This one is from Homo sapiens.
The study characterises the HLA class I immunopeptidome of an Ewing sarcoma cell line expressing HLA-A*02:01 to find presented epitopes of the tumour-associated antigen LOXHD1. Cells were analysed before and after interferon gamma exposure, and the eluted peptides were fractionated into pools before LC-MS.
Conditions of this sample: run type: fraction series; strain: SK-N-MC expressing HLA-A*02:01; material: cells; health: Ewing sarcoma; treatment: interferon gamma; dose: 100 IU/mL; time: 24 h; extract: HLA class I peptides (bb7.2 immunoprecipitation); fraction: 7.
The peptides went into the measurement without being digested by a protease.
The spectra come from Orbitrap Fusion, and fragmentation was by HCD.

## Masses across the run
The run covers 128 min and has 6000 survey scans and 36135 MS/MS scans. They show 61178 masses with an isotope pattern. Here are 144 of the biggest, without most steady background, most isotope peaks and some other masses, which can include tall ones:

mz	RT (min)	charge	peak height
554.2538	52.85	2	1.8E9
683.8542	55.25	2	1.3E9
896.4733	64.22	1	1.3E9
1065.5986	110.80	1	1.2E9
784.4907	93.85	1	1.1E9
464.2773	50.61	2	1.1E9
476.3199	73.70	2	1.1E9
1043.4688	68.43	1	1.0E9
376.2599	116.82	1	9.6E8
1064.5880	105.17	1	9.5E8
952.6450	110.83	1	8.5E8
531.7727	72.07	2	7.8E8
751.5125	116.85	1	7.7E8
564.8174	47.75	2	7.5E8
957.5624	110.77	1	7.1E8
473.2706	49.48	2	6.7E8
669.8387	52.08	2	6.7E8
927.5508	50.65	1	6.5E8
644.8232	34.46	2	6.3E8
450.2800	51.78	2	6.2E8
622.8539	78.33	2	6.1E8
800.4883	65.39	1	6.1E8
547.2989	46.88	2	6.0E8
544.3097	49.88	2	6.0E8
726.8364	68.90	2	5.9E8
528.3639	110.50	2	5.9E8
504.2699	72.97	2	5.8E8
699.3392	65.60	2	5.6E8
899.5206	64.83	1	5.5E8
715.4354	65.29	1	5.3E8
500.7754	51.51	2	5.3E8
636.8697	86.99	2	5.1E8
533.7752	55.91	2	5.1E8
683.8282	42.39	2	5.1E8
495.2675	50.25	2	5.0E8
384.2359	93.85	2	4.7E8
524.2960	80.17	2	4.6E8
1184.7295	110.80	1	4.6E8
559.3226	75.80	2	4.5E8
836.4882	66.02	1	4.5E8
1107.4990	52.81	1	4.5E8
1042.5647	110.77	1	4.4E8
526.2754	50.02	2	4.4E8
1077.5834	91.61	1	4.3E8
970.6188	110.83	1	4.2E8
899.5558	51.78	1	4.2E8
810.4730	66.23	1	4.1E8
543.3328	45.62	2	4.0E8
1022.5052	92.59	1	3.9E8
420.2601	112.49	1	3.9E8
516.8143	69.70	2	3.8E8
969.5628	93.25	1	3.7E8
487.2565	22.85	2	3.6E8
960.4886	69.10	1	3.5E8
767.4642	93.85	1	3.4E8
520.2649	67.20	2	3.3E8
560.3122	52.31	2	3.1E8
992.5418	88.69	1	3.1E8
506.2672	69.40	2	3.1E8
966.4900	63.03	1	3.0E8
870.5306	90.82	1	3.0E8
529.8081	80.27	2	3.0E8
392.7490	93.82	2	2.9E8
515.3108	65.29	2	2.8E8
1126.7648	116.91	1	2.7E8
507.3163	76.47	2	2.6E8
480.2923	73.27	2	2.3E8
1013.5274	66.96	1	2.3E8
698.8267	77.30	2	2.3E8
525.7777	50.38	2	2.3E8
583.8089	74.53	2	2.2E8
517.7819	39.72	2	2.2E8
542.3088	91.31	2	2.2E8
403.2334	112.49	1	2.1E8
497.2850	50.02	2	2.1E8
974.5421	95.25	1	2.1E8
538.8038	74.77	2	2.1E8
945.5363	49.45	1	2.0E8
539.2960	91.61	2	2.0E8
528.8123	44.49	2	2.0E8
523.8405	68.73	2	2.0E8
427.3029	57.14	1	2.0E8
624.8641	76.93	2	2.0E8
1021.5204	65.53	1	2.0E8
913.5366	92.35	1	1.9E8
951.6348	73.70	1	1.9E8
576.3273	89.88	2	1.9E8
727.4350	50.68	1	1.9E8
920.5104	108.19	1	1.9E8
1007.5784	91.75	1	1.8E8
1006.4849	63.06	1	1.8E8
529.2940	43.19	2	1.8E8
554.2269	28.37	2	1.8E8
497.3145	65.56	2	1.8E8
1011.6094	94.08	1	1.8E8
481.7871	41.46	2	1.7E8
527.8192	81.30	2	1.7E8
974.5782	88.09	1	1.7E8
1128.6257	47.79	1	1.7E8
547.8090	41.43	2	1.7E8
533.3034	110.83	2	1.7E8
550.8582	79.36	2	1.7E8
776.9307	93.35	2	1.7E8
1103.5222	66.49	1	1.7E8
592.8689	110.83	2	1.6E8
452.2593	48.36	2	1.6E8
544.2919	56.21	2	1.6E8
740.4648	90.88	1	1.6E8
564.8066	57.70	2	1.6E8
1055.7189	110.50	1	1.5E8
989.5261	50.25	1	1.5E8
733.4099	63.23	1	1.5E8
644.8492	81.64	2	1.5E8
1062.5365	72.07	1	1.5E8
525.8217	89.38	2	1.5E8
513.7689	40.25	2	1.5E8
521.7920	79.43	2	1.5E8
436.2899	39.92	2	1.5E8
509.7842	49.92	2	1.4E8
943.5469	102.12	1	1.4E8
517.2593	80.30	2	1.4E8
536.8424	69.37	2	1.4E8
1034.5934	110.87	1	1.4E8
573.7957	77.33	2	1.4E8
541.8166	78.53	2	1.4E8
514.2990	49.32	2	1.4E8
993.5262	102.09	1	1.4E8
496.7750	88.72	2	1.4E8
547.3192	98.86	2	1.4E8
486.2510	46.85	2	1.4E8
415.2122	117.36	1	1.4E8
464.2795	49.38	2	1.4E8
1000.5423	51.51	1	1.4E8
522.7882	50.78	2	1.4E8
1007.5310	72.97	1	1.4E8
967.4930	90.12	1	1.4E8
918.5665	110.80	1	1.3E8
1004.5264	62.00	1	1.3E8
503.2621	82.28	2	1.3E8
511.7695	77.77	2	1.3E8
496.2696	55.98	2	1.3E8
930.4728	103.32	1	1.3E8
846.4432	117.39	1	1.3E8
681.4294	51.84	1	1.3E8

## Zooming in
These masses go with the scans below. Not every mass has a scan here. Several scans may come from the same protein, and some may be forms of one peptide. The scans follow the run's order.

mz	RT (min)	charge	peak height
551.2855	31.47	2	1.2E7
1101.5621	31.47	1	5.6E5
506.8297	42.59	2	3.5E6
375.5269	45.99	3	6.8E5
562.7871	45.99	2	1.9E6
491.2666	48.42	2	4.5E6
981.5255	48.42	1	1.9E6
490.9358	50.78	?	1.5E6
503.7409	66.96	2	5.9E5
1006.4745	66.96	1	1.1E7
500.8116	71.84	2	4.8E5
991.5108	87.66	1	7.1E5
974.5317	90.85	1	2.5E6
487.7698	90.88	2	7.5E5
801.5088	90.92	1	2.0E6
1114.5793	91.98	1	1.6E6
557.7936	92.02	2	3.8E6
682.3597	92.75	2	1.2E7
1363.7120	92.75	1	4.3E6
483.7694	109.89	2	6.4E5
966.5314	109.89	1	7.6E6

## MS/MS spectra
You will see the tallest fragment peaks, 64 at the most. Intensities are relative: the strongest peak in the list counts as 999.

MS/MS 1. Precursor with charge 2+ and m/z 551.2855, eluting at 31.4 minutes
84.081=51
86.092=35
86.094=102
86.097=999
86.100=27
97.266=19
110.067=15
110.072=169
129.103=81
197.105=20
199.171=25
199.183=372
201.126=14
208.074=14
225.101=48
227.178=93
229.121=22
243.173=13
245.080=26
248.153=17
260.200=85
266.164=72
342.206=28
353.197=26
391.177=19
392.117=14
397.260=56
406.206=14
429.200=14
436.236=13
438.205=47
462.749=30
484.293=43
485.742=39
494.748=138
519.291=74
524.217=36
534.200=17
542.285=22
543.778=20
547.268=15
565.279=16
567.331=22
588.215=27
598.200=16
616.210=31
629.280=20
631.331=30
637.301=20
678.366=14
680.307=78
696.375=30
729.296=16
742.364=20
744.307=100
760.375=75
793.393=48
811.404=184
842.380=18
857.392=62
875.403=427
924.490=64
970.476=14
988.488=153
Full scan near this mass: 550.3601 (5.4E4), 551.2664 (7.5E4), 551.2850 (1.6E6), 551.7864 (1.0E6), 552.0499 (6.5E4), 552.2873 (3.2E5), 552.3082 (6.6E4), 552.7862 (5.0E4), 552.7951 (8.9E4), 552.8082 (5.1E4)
Suggested sequence: ILDEM[Oxidation]SHKL
Posterior probability: 99%
What each peak is: 84.081 -> Imm-K-NH3, 86.097 -> Imm-L/I, 110.072 -> Imm-H, 197.105 -> int(SH-CO), 199.183 -> a_2, 201.126 -> int(LD-CO), 225.101 -> int(SH), 227.178 -> b_2, 229.121 -> int(LD), 243.173 -> y_2-NH3, 245.080 -> int(DE), 260.200 -> y_2, 266.164 -> int(HK), 342.206 -> b_3, 353.197 -> int(SHK), 392.117 -> int(DEM[Oxidation]), 397.260 -> y_3, 406.206 -> y_7-CH4SO++, 429.200 -> y_7-H2O++, 438.205 -> y_7++, 462.749 -> y_8-CH4SO++, 484.293 -> y_4, 485.742 -> b_8++, 494.748 -> y_8++, 519.291 -> precursor-CH4SO++, 542.285 -> precursor-H2O++, 567.331 -> y_5-CH4SO, 631.331 -> y_5, 696.375 -> y_6-CH4SO, 742.364 -> y_6-H2O, 760.375 -> y_6, 811.404 -> y_7-CH4SO, 842.380 -> b_7, 857.392 -> y_7-H2O, 875.403 -> y_7, 924.490 -> y_8-CH4SO, 970.476 -> b_8, 988.488 -> y_8

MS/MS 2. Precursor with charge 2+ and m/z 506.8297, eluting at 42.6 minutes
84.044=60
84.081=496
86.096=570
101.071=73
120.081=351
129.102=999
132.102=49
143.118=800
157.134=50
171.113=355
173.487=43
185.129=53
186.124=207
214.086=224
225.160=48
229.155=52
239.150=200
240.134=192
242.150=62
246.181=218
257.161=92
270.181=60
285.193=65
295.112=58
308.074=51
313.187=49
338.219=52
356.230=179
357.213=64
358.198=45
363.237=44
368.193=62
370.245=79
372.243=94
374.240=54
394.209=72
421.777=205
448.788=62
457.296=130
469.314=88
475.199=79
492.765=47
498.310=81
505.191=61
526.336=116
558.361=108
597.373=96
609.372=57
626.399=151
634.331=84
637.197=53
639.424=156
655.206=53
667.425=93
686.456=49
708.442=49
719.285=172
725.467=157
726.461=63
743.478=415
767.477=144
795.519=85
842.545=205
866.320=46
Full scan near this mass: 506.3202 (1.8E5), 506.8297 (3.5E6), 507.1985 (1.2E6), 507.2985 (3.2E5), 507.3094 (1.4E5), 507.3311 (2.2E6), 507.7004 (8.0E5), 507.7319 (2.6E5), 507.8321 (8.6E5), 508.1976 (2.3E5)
Suggested sequence: GLVGKAIQKV
Posterior probability: 99%
What each peak is: 84.044 -> Imm-Q-NH3, 84.081 -> Imm-K-NH3, 86.096 -> Imm-L/I, 101.071 -> Imm-Q, 143.118 -> a_2, 157.134 -> int(AI-CO), 171.113 -> b_2, 185.129 -> int(AI), 186.124 -> int(GK), 229.155 -> y_2-NH3, 242.150 -> int(IQ), 246.181 -> y_2, 257.161 -> int(QK), 270.181 -> b_3, 285.193 -> int(VGK), 313.187 -> int(AIQ), 356.230 -> y_3-H2O, 357.213 -> y_3-NH3, 370.245 -> int(IQK), 372.243 -> y_7++, 374.240 -> y_3, 421.777 -> y_8++, 469.314 -> y_4-H2O, 526.336 -> b_6, 558.361 -> y_5, 639.424 -> b_7, 686.456 -> y_6, 743.478 -> y_7, 767.477 -> b_8, 842.545 -> y_8

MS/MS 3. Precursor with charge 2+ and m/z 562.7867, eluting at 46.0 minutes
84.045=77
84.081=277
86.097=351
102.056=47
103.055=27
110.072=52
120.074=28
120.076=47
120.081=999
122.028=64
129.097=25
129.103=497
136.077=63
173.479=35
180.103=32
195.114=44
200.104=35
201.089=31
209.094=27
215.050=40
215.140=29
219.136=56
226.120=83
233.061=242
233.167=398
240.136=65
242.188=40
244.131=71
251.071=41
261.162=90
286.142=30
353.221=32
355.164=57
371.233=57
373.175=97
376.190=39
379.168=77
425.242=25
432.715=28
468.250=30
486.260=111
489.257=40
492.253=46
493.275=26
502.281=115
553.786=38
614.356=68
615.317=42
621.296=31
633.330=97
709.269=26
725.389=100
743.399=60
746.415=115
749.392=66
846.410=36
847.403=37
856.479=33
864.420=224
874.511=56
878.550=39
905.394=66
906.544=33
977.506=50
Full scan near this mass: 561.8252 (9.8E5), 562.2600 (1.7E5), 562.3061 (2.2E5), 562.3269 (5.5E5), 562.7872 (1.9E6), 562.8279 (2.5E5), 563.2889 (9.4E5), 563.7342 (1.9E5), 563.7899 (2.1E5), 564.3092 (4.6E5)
Suggested sequence: FLDKELKEC
Posterior probability: 99%
What each peak is: 84.045 -> Imm-E-H2O, 84.081 -> Imm-K-NH3, 86.097 -> Imm-L/I, 102.056 -> Imm-E, 120.081 -> Imm-F, 122.028 -> y_1, 233.061 -> y_2-H2O, 233.167 -> a_2, 242.188 -> int(LK), 244.131 -> b_4-NH3++, 251.071 -> y_2, 261.162 -> b_2, 353.221 -> int(KEL-H2O), 355.164 -> int(DKE-H2O), 371.233 -> int(KEL), 373.175 -> int(DKE), 376.190 -> b_3, 379.168 -> y_3, 432.715 -> y_7++, 486.260 -> int(LDKE), 489.257 -> y_8++, 492.253 -> y_4, 493.275 -> b_8-H2O++, 502.281 -> b_8++, 553.786 -> precursor-H2O++, 615.317 -> b_5-H2O, 621.296 -> y_5, 633.330 -> b_5, 746.415 -> b_6, 749.392 -> y_6, 846.410 -> y_7-H2O, 864.420 -> y_7, 874.511 -> b_7, 977.506 -> y_8

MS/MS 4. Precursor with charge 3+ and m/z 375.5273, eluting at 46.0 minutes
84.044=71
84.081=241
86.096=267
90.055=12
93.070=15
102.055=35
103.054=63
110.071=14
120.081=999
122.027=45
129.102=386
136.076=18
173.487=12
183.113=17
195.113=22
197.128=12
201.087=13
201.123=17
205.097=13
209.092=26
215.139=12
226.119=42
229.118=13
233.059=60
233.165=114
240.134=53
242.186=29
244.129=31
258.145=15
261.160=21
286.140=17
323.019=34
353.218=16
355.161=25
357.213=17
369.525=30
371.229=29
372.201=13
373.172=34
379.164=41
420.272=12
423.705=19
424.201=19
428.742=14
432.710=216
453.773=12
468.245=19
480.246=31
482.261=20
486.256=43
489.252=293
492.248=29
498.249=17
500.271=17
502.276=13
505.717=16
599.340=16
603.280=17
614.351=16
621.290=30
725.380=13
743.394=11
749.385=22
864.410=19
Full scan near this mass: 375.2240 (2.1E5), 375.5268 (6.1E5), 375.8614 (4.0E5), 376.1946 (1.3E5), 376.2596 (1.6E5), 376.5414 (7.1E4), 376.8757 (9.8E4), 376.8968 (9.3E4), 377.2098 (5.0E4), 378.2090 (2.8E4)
The same neutral mass as scan 3, in a different charge state and at about the same time. Shared peaks include scan 3's y_1, y_3, y_4, y_5, y_6, y_7, y_7++ and y_8++.
Suggested sequence: FLDKELKEC
Posterior probability: 99%
What each peak is: 84.044 -> Imm-E-H2O, 84.081 -> Imm-K-NH3, 86.096 -> Imm-L/I, 102.055 -> Imm-E, 120.081 -> Imm-F, 122.027 -> y_1, 201.123 -> int(LD-CO), 229.118 -> int(LD), 233.059 -> y_2-H2O, 233.165 -> a_2, 240.134 -> int(KE-H2O), 242.186 -> int(LK), 244.129 -> b_4-NH3++, 258.145 -> int(KE), 261.160 -> b_2, 353.218 -> int(KEL-H2O), 355.161 -> int(DKE-H2O), 357.213 -> int(LDK), 369.525 -> precursor-H2O+++, 371.229 -> int(KEL), 373.172 -> int(DKE), 379.164 -> y_3, 423.705 -> y_7-H2O++, 424.201 -> y_7-NH3++, 432.710 -> y_7++, 480.246 -> y_8-H2O++, 486.256 -> int(LDKE), 489.252 -> y_8++, 492.248 -> y_4, 500.271 -> int(ELKE), 502.276 -> b_8++, 603.280 -> y_5-H2O, 621.290 -> y_5, 749.385 -> y_6, 864.410 -> y_7

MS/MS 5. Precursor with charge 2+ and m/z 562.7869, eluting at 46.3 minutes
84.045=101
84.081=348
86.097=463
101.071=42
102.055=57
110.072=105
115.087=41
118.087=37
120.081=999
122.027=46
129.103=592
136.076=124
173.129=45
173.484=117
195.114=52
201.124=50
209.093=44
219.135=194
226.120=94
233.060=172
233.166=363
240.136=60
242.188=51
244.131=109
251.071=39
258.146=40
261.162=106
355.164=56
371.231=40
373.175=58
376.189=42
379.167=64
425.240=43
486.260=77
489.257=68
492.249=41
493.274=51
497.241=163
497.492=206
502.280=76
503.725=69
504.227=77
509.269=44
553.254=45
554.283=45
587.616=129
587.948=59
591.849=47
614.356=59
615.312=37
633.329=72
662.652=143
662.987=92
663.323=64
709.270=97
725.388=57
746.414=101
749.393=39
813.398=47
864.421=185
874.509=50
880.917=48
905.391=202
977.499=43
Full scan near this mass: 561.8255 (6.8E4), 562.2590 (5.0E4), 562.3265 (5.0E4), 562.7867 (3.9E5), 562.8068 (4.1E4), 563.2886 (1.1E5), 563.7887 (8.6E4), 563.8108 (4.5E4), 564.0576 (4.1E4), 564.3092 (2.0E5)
The same precursor as scan 3 and at about the same time. Recurring here: that scan's y_1, y_2, y_3, y_4, y_6, y_7, y_8 and y_8++.
Suggested sequence: FLDKELKEC
Posterior probability: 99%
What each peak is: 84.045 -> Imm-E-H2O, 84.081 -> Imm-K-NH3, 86.097 -> Imm-L/I, 102.055 -> Imm-E, 120.081 -> Imm-F, 122.027 -> y_1, 233.060 -> y_2-H2O, 233.166 -> a_2, 240.136 -> int(KE-H2O), 242.188 -> int(LK), 244.131 -> b_4-NH3++, 251.071 -> y_2, 258.146 -> int(KE), 261.162 -> b_2, 355.164 -> int(DKE-H2O), 371.231 -> int(KEL), 373.175 -> int(DKE), 376.189 -> b_3, 379.167 -> y_3, 486.260 -> int(LDKE), 489.257 -> y_8++, 492.249 -> y_4, 493.274 -> b_8-H2O++, 502.280 -> b_8++, 615.312 -> b_5-H2O, 633.329 -> b_5, 746.414 -> b_6, 749.393 -> y_6, 864.421 -> y_7, 874.509 -> b_7, 977.499 -> y_8

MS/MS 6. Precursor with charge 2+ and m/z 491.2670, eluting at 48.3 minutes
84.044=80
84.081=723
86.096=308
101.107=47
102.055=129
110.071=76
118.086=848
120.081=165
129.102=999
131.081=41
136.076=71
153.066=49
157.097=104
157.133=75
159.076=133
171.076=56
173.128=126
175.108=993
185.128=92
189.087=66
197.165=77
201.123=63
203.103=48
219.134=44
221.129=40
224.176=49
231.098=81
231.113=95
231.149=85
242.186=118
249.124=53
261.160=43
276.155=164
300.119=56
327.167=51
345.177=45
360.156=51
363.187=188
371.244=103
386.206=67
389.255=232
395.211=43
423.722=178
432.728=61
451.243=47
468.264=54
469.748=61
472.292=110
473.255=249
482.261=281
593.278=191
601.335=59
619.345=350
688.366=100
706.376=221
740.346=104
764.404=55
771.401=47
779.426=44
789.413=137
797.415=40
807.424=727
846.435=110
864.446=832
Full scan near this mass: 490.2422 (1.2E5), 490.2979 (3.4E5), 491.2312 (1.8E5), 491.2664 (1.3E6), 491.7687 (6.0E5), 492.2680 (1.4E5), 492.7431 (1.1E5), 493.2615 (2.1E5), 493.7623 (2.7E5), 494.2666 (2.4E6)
Suggested sequence: KLFTESTGV
Posterior probability: 99%
What each peak is: 84.044 -> Imm-E-H2O, 84.081 -> Imm-K-NH3, 86.096 -> Imm-L/I, 101.107 -> a_1, 102.055 -> Imm-E, 118.086 -> y_1, 120.081 -> Imm-F, 131.081 -> int(TG-CO), 157.097 -> y_2-H2O, 159.076 -> int(TG), 171.076 -> int(ST-H2O), 175.108 -> y_2, 189.087 -> int(ST), 203.103 -> int(TE-CO), 221.129 -> int(FT-CO), 224.176 -> b_2-H2O, 231.098 -> int(TE), 231.113 -> int(FT-H2O), 242.186 -> b_2, 249.124 -> int(FT), 261.160 -> int(LF), 276.155 -> y_3, 345.177 -> y_4-H2O, 363.187 -> y_4, 371.244 -> b_3-H2O, 389.255 -> b_3, 395.211 -> b_7-H2O++, 423.722 -> b_8-H2O++, 432.728 -> b_8++, 472.292 -> b_4-H2O, 482.261 -> precursor-H2O++, 593.278 -> y_6, 601.335 -> b_5-H2O, 619.345 -> b_5, 688.366 -> b_6-H2O, 706.376 -> b_6, 740.346 -> y_7, 779.426 -> a_7, 789.413 -> b_7-H2O, 807.424 -> b_7, 846.435 -> b_8-H2O, 864.446 -> b_8

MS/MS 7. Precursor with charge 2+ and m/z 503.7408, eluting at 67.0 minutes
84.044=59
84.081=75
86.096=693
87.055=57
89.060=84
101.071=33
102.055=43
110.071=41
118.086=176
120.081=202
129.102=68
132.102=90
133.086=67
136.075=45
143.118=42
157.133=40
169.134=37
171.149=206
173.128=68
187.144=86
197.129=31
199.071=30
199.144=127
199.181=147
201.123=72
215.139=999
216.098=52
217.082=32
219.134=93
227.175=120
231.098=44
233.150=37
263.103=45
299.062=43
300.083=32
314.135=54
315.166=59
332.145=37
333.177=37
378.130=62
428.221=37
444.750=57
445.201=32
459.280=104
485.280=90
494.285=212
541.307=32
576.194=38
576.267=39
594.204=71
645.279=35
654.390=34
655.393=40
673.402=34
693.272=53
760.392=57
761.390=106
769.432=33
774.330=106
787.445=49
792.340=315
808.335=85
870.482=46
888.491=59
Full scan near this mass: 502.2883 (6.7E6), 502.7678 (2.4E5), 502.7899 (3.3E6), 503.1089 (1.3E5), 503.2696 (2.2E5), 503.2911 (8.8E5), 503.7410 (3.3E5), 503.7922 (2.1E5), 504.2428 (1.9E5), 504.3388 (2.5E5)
Suggested sequence: VVFDDSEPV
Posterior probability: 98%
What each peak is: 84.044 -> Imm-E-H2O, 102.055 -> Imm-E, 118.086 -> y_1, 120.081 -> Imm-F, 171.149 -> a_2, 197.129 -> y_2-H2O, 199.144 -> b_2, 215.139 -> y_2, 314.135 -> int(SEP), 378.130 -> int(FDD), 576.267 -> b_5, 774.330 -> b_7-H2O, 792.340 -> b_7, 808.335 -> y_7

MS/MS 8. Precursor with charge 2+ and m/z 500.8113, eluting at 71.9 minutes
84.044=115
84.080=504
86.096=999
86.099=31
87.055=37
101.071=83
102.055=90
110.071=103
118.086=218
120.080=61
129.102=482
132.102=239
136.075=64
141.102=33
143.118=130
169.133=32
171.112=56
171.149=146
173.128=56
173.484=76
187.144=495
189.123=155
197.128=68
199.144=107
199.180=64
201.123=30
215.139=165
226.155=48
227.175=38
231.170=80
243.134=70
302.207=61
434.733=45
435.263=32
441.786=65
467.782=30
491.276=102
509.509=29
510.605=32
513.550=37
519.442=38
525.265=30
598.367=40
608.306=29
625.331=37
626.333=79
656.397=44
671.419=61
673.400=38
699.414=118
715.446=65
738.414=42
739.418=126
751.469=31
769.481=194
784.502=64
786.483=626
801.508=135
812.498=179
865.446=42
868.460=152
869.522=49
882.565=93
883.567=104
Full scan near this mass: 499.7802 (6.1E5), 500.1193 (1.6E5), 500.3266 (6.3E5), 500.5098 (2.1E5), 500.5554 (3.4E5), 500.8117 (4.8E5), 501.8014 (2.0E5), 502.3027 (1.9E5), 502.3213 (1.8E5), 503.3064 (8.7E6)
Suggested sequence: TLASRGILGL
Posterior probability: 90%
What each peak is: 86.096 -> Imm-L/I, 132.102 -> y_1, 171.112 -> y_2-H2O, 187.144 -> a_2, 189.123 -> y_2, 197.128 -> b_2-H2O, 199.180 -> int(IL-CO), 215.139 -> b_2, 227.175 -> int(IL), 302.207 -> y_3, 435.263 -> b_9++, 671.419 -> a_7, 699.414 -> b_7, 715.446 -> y_7, 784.502 -> a_8, 786.483 -> y_8, 812.498 -> b_8, 869.522 -> b_9

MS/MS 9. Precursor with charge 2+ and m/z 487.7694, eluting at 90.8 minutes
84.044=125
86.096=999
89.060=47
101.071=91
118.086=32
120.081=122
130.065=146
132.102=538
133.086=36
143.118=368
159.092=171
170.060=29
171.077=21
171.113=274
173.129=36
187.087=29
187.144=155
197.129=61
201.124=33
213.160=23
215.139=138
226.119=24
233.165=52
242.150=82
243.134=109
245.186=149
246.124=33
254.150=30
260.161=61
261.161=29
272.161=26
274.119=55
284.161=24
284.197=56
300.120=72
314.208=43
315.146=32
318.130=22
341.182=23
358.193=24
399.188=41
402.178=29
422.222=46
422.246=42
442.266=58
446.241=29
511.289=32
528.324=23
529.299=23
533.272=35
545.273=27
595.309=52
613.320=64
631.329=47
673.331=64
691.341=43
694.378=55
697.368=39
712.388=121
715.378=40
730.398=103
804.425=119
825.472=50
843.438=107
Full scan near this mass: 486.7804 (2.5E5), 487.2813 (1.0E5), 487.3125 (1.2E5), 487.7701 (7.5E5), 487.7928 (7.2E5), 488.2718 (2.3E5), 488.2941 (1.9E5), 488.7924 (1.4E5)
Suggested sequence: AVLGTSWQL
Posterior probability: 99%
What each peak is: 84.044 -> Imm-Q-NH3, 86.096 -> Imm-L/I, 101.071 -> Imm-Q, 132.102 -> y_1, 143.118 -> a_2, 159.092 -> Imm-W, 171.113 -> b_2, 213.160 -> int(VL), 242.150 -> y_2-H2O, 243.134 -> y_2-NH3, 246.124 -> int(SW-CO), 254.150 -> int(LGT-H2O), 260.161 -> y_2, 272.161 -> int(LGT), 274.119 -> int(SW), 284.197 -> b_3, 315.146 -> int(WQ), 402.178 -> int(SWQ), 442.266 -> b_5, 446.241 -> y_3, 511.289 -> b_6-H2O, 529.299 -> b_6, 533.272 -> y_4, 673.331 -> y_6-H2O, 691.341 -> y_6, 697.368 -> b_7-H2O, 715.378 -> b_7, 804.425 -> y_7, 843.438 -> b_8

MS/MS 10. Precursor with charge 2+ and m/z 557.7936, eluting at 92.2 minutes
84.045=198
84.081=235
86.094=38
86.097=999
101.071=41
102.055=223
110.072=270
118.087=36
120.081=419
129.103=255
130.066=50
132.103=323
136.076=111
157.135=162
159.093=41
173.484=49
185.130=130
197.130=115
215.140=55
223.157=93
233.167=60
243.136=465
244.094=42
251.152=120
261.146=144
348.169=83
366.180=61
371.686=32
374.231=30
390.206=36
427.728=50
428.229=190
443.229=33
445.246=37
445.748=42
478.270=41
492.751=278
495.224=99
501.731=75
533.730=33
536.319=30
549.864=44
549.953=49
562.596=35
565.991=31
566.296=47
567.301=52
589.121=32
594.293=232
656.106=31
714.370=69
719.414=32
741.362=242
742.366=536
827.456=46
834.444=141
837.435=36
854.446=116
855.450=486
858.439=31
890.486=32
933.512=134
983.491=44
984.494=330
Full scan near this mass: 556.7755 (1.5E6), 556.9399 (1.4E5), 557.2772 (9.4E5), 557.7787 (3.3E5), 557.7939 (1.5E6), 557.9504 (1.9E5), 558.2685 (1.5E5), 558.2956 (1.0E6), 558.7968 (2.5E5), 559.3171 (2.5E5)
Suggested sequence: HLDEVFLEL
Posterior probability: 99%
What each peak is: 84.045 -> Imm-E-H2O, 86.097 -> Imm-L/I, 102.055 -> Imm-E, 110.072 -> Imm-H, 120.081 -> Imm-F, 132.103 -> y_1, 223.157 -> a_2, 243.136 -> y_2-H2O, 251.152 -> b_2, 261.146 -> y_2, 348.169 -> b_3-H2O, 366.180 -> b_3, 374.231 -> y_3, 390.206 -> int(FLE), 427.728 -> b_7++, 495.224 -> b_4, 566.296 -> a_5, 594.293 -> b_5, 741.362 -> b_6, 854.446 -> b_7, 983.491 -> b_8

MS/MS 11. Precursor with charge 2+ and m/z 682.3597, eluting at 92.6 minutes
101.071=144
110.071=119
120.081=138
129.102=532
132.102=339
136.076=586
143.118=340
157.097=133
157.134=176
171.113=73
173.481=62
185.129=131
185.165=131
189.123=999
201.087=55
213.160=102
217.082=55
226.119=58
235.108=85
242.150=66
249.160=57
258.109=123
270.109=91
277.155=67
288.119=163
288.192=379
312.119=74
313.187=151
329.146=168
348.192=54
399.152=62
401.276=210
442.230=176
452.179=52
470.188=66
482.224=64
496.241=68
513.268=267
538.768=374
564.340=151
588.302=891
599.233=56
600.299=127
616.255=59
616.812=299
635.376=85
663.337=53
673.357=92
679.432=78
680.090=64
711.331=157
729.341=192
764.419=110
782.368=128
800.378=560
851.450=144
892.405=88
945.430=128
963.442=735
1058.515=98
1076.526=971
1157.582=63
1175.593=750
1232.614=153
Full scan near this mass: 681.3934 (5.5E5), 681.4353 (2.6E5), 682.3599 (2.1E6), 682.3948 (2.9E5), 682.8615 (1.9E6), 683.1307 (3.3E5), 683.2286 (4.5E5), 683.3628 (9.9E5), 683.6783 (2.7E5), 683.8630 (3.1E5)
Suggested sequence: ALQEASEAYLVGL
Posterior probability: 99%
What each peak is: 101.071 -> Imm-Q, 129.102 -> int(VG-CO), 132.102 -> y_1, 136.076 -> Imm-Y, 157.097 -> int(VG), 157.134 -> a_2, 171.113 -> y_2-H2O, 185.129 -> b_2, 185.165 -> int(LV-CO), 189.123 -> y_2, 201.087 -> int(EA), 213.160 -> int(LV), 217.082 -> int(SE), 235.108 -> int(AY), 242.150 -> int(LQ), 249.160 -> int(YL-CO), 258.109 -> int(QE), 270.109 -> int(EAS-H2O), 277.155 -> int(YL), 288.119 -> int(EAS), 288.192 -> y_3, 313.187 -> b_3, 329.146 -> int(QEA), 348.192 -> int(AYL), 401.276 -> y_4, 442.230 -> b_4, 496.241 -> b_5-NH3, 513.268 -> b_5, 564.340 -> y_5, 600.299 -> b_6, 635.376 -> y_6, 673.357 -> precursor-H2O++, 711.331 -> b_7-H2O, 729.341 -> b_7, 764.419 -> y_7, 782.368 -> b_8-H2O, 800.378 -> b_8, 851.450 -> y_8, 945.430 -> b_9-H2O, 963.442 -> b_9, 1058.515 -> b_10-H2O, 1076.526 -> b_10, 1157.582 -> b_11-H2O, 1175.593 -> b_11, 1232.614 -> b_12

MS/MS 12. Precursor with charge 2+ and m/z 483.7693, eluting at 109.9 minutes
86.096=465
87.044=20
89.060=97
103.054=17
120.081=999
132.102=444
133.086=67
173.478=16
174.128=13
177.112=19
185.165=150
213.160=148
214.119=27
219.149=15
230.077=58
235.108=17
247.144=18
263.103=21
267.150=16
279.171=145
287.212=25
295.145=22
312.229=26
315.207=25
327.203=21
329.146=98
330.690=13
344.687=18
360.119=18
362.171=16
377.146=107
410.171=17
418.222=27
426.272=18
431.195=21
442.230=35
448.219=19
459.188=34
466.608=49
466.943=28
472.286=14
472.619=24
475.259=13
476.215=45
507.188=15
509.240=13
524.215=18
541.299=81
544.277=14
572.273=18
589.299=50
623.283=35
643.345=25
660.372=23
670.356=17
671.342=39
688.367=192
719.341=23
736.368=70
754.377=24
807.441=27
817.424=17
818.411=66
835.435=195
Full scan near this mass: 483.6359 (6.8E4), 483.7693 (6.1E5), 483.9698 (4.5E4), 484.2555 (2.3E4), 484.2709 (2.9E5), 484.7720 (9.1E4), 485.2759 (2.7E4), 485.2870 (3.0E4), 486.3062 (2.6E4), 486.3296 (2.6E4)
Suggested sequence: VLVNDFFL
Posterior probability: 99%
What each peak is: 86.096 -> Imm-L/I, 120.081 -> Imm-F, 132.102 -> y_1, 185.165 -> a_2, 213.160 -> b_2, 214.119 -> int(VN), 230.077 -> int(ND), 235.108 -> int(DF-CO), 263.103 -> int(DF), 267.150 -> int(FF-CO), 279.171 -> y_2, 295.145 -> int(FF), 312.229 -> b_3, 327.203 -> int(LVN), 329.146 -> int(VND), 377.146 -> int(NDF), 410.171 -> int(DFF), 426.272 -> b_4, 442.230 -> int(LVND), 475.259 -> precursor-NH3++, 476.215 -> int(VNDF), 524.215 -> int(NDFF), 541.299 -> b_5, 660.372 -> a_6, 670.356 -> b_6-H2O, 671.342 -> b_6-NH3, 688.367 -> b_6, 736.368 -> y_6-H2O, 754.377 -> y_6, 807.441 -> a_7, 817.424 -> b_7-H2O, 818.411 -> b_7-NH3, 835.435 -> b_7

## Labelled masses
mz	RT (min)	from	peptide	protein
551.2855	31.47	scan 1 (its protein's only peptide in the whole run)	ILDEM[Oxidation]SHKL	GNPAT (rests on one peptide)
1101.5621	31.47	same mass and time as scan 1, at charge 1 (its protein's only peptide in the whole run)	ILDEM[Oxidation]SHKL	GNPAT (rests on one peptide)
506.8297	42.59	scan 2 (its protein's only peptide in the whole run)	GLVGKAIQKV	GFUS (rests on one peptide)
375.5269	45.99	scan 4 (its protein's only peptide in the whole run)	FLDKELKEC	INTS9 (rests on one peptide)
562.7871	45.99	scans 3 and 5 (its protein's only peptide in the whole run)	FLDKELKEC	INTS9 (rests on one peptide)
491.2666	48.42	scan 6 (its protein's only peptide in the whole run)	KLFTESTGV	CADPS (or a close relative) (rests on one peptide)
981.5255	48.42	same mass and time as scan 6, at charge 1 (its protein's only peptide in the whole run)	KLFTESTGV	CADPS (or a close relative) (rests on one peptide)
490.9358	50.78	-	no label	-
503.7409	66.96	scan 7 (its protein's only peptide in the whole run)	VVFDDSEPV	G3BP1 (or a close relative) (rests on one peptide)
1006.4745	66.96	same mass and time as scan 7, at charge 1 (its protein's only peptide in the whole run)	VVFDDSEPV	G3BP1 (or a close relative) (rests on one peptide)
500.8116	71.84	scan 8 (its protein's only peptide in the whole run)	TLASRGILGL	ARHGEF40 (rests on one peptide)
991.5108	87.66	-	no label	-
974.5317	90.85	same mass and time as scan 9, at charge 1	AVLGTSWQL	MON2
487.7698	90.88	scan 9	AVLGTSWQL	MON2
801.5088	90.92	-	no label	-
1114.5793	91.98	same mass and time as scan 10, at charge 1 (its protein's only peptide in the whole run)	HLDEVFLEL	COA1 (rests on one peptide)
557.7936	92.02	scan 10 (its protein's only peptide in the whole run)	HLDEVFLEL	COA1 (rests on one peptide)
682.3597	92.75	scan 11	ALQEASEAYLVGL	H3-3A (or a close relative)
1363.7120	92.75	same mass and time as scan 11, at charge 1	ALQEASEAYLVGL	H3-3A (or a close relative)
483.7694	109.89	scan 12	VLVNDFFL	EIF3E
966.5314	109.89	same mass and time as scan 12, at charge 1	VLVNDFFL	EIF3E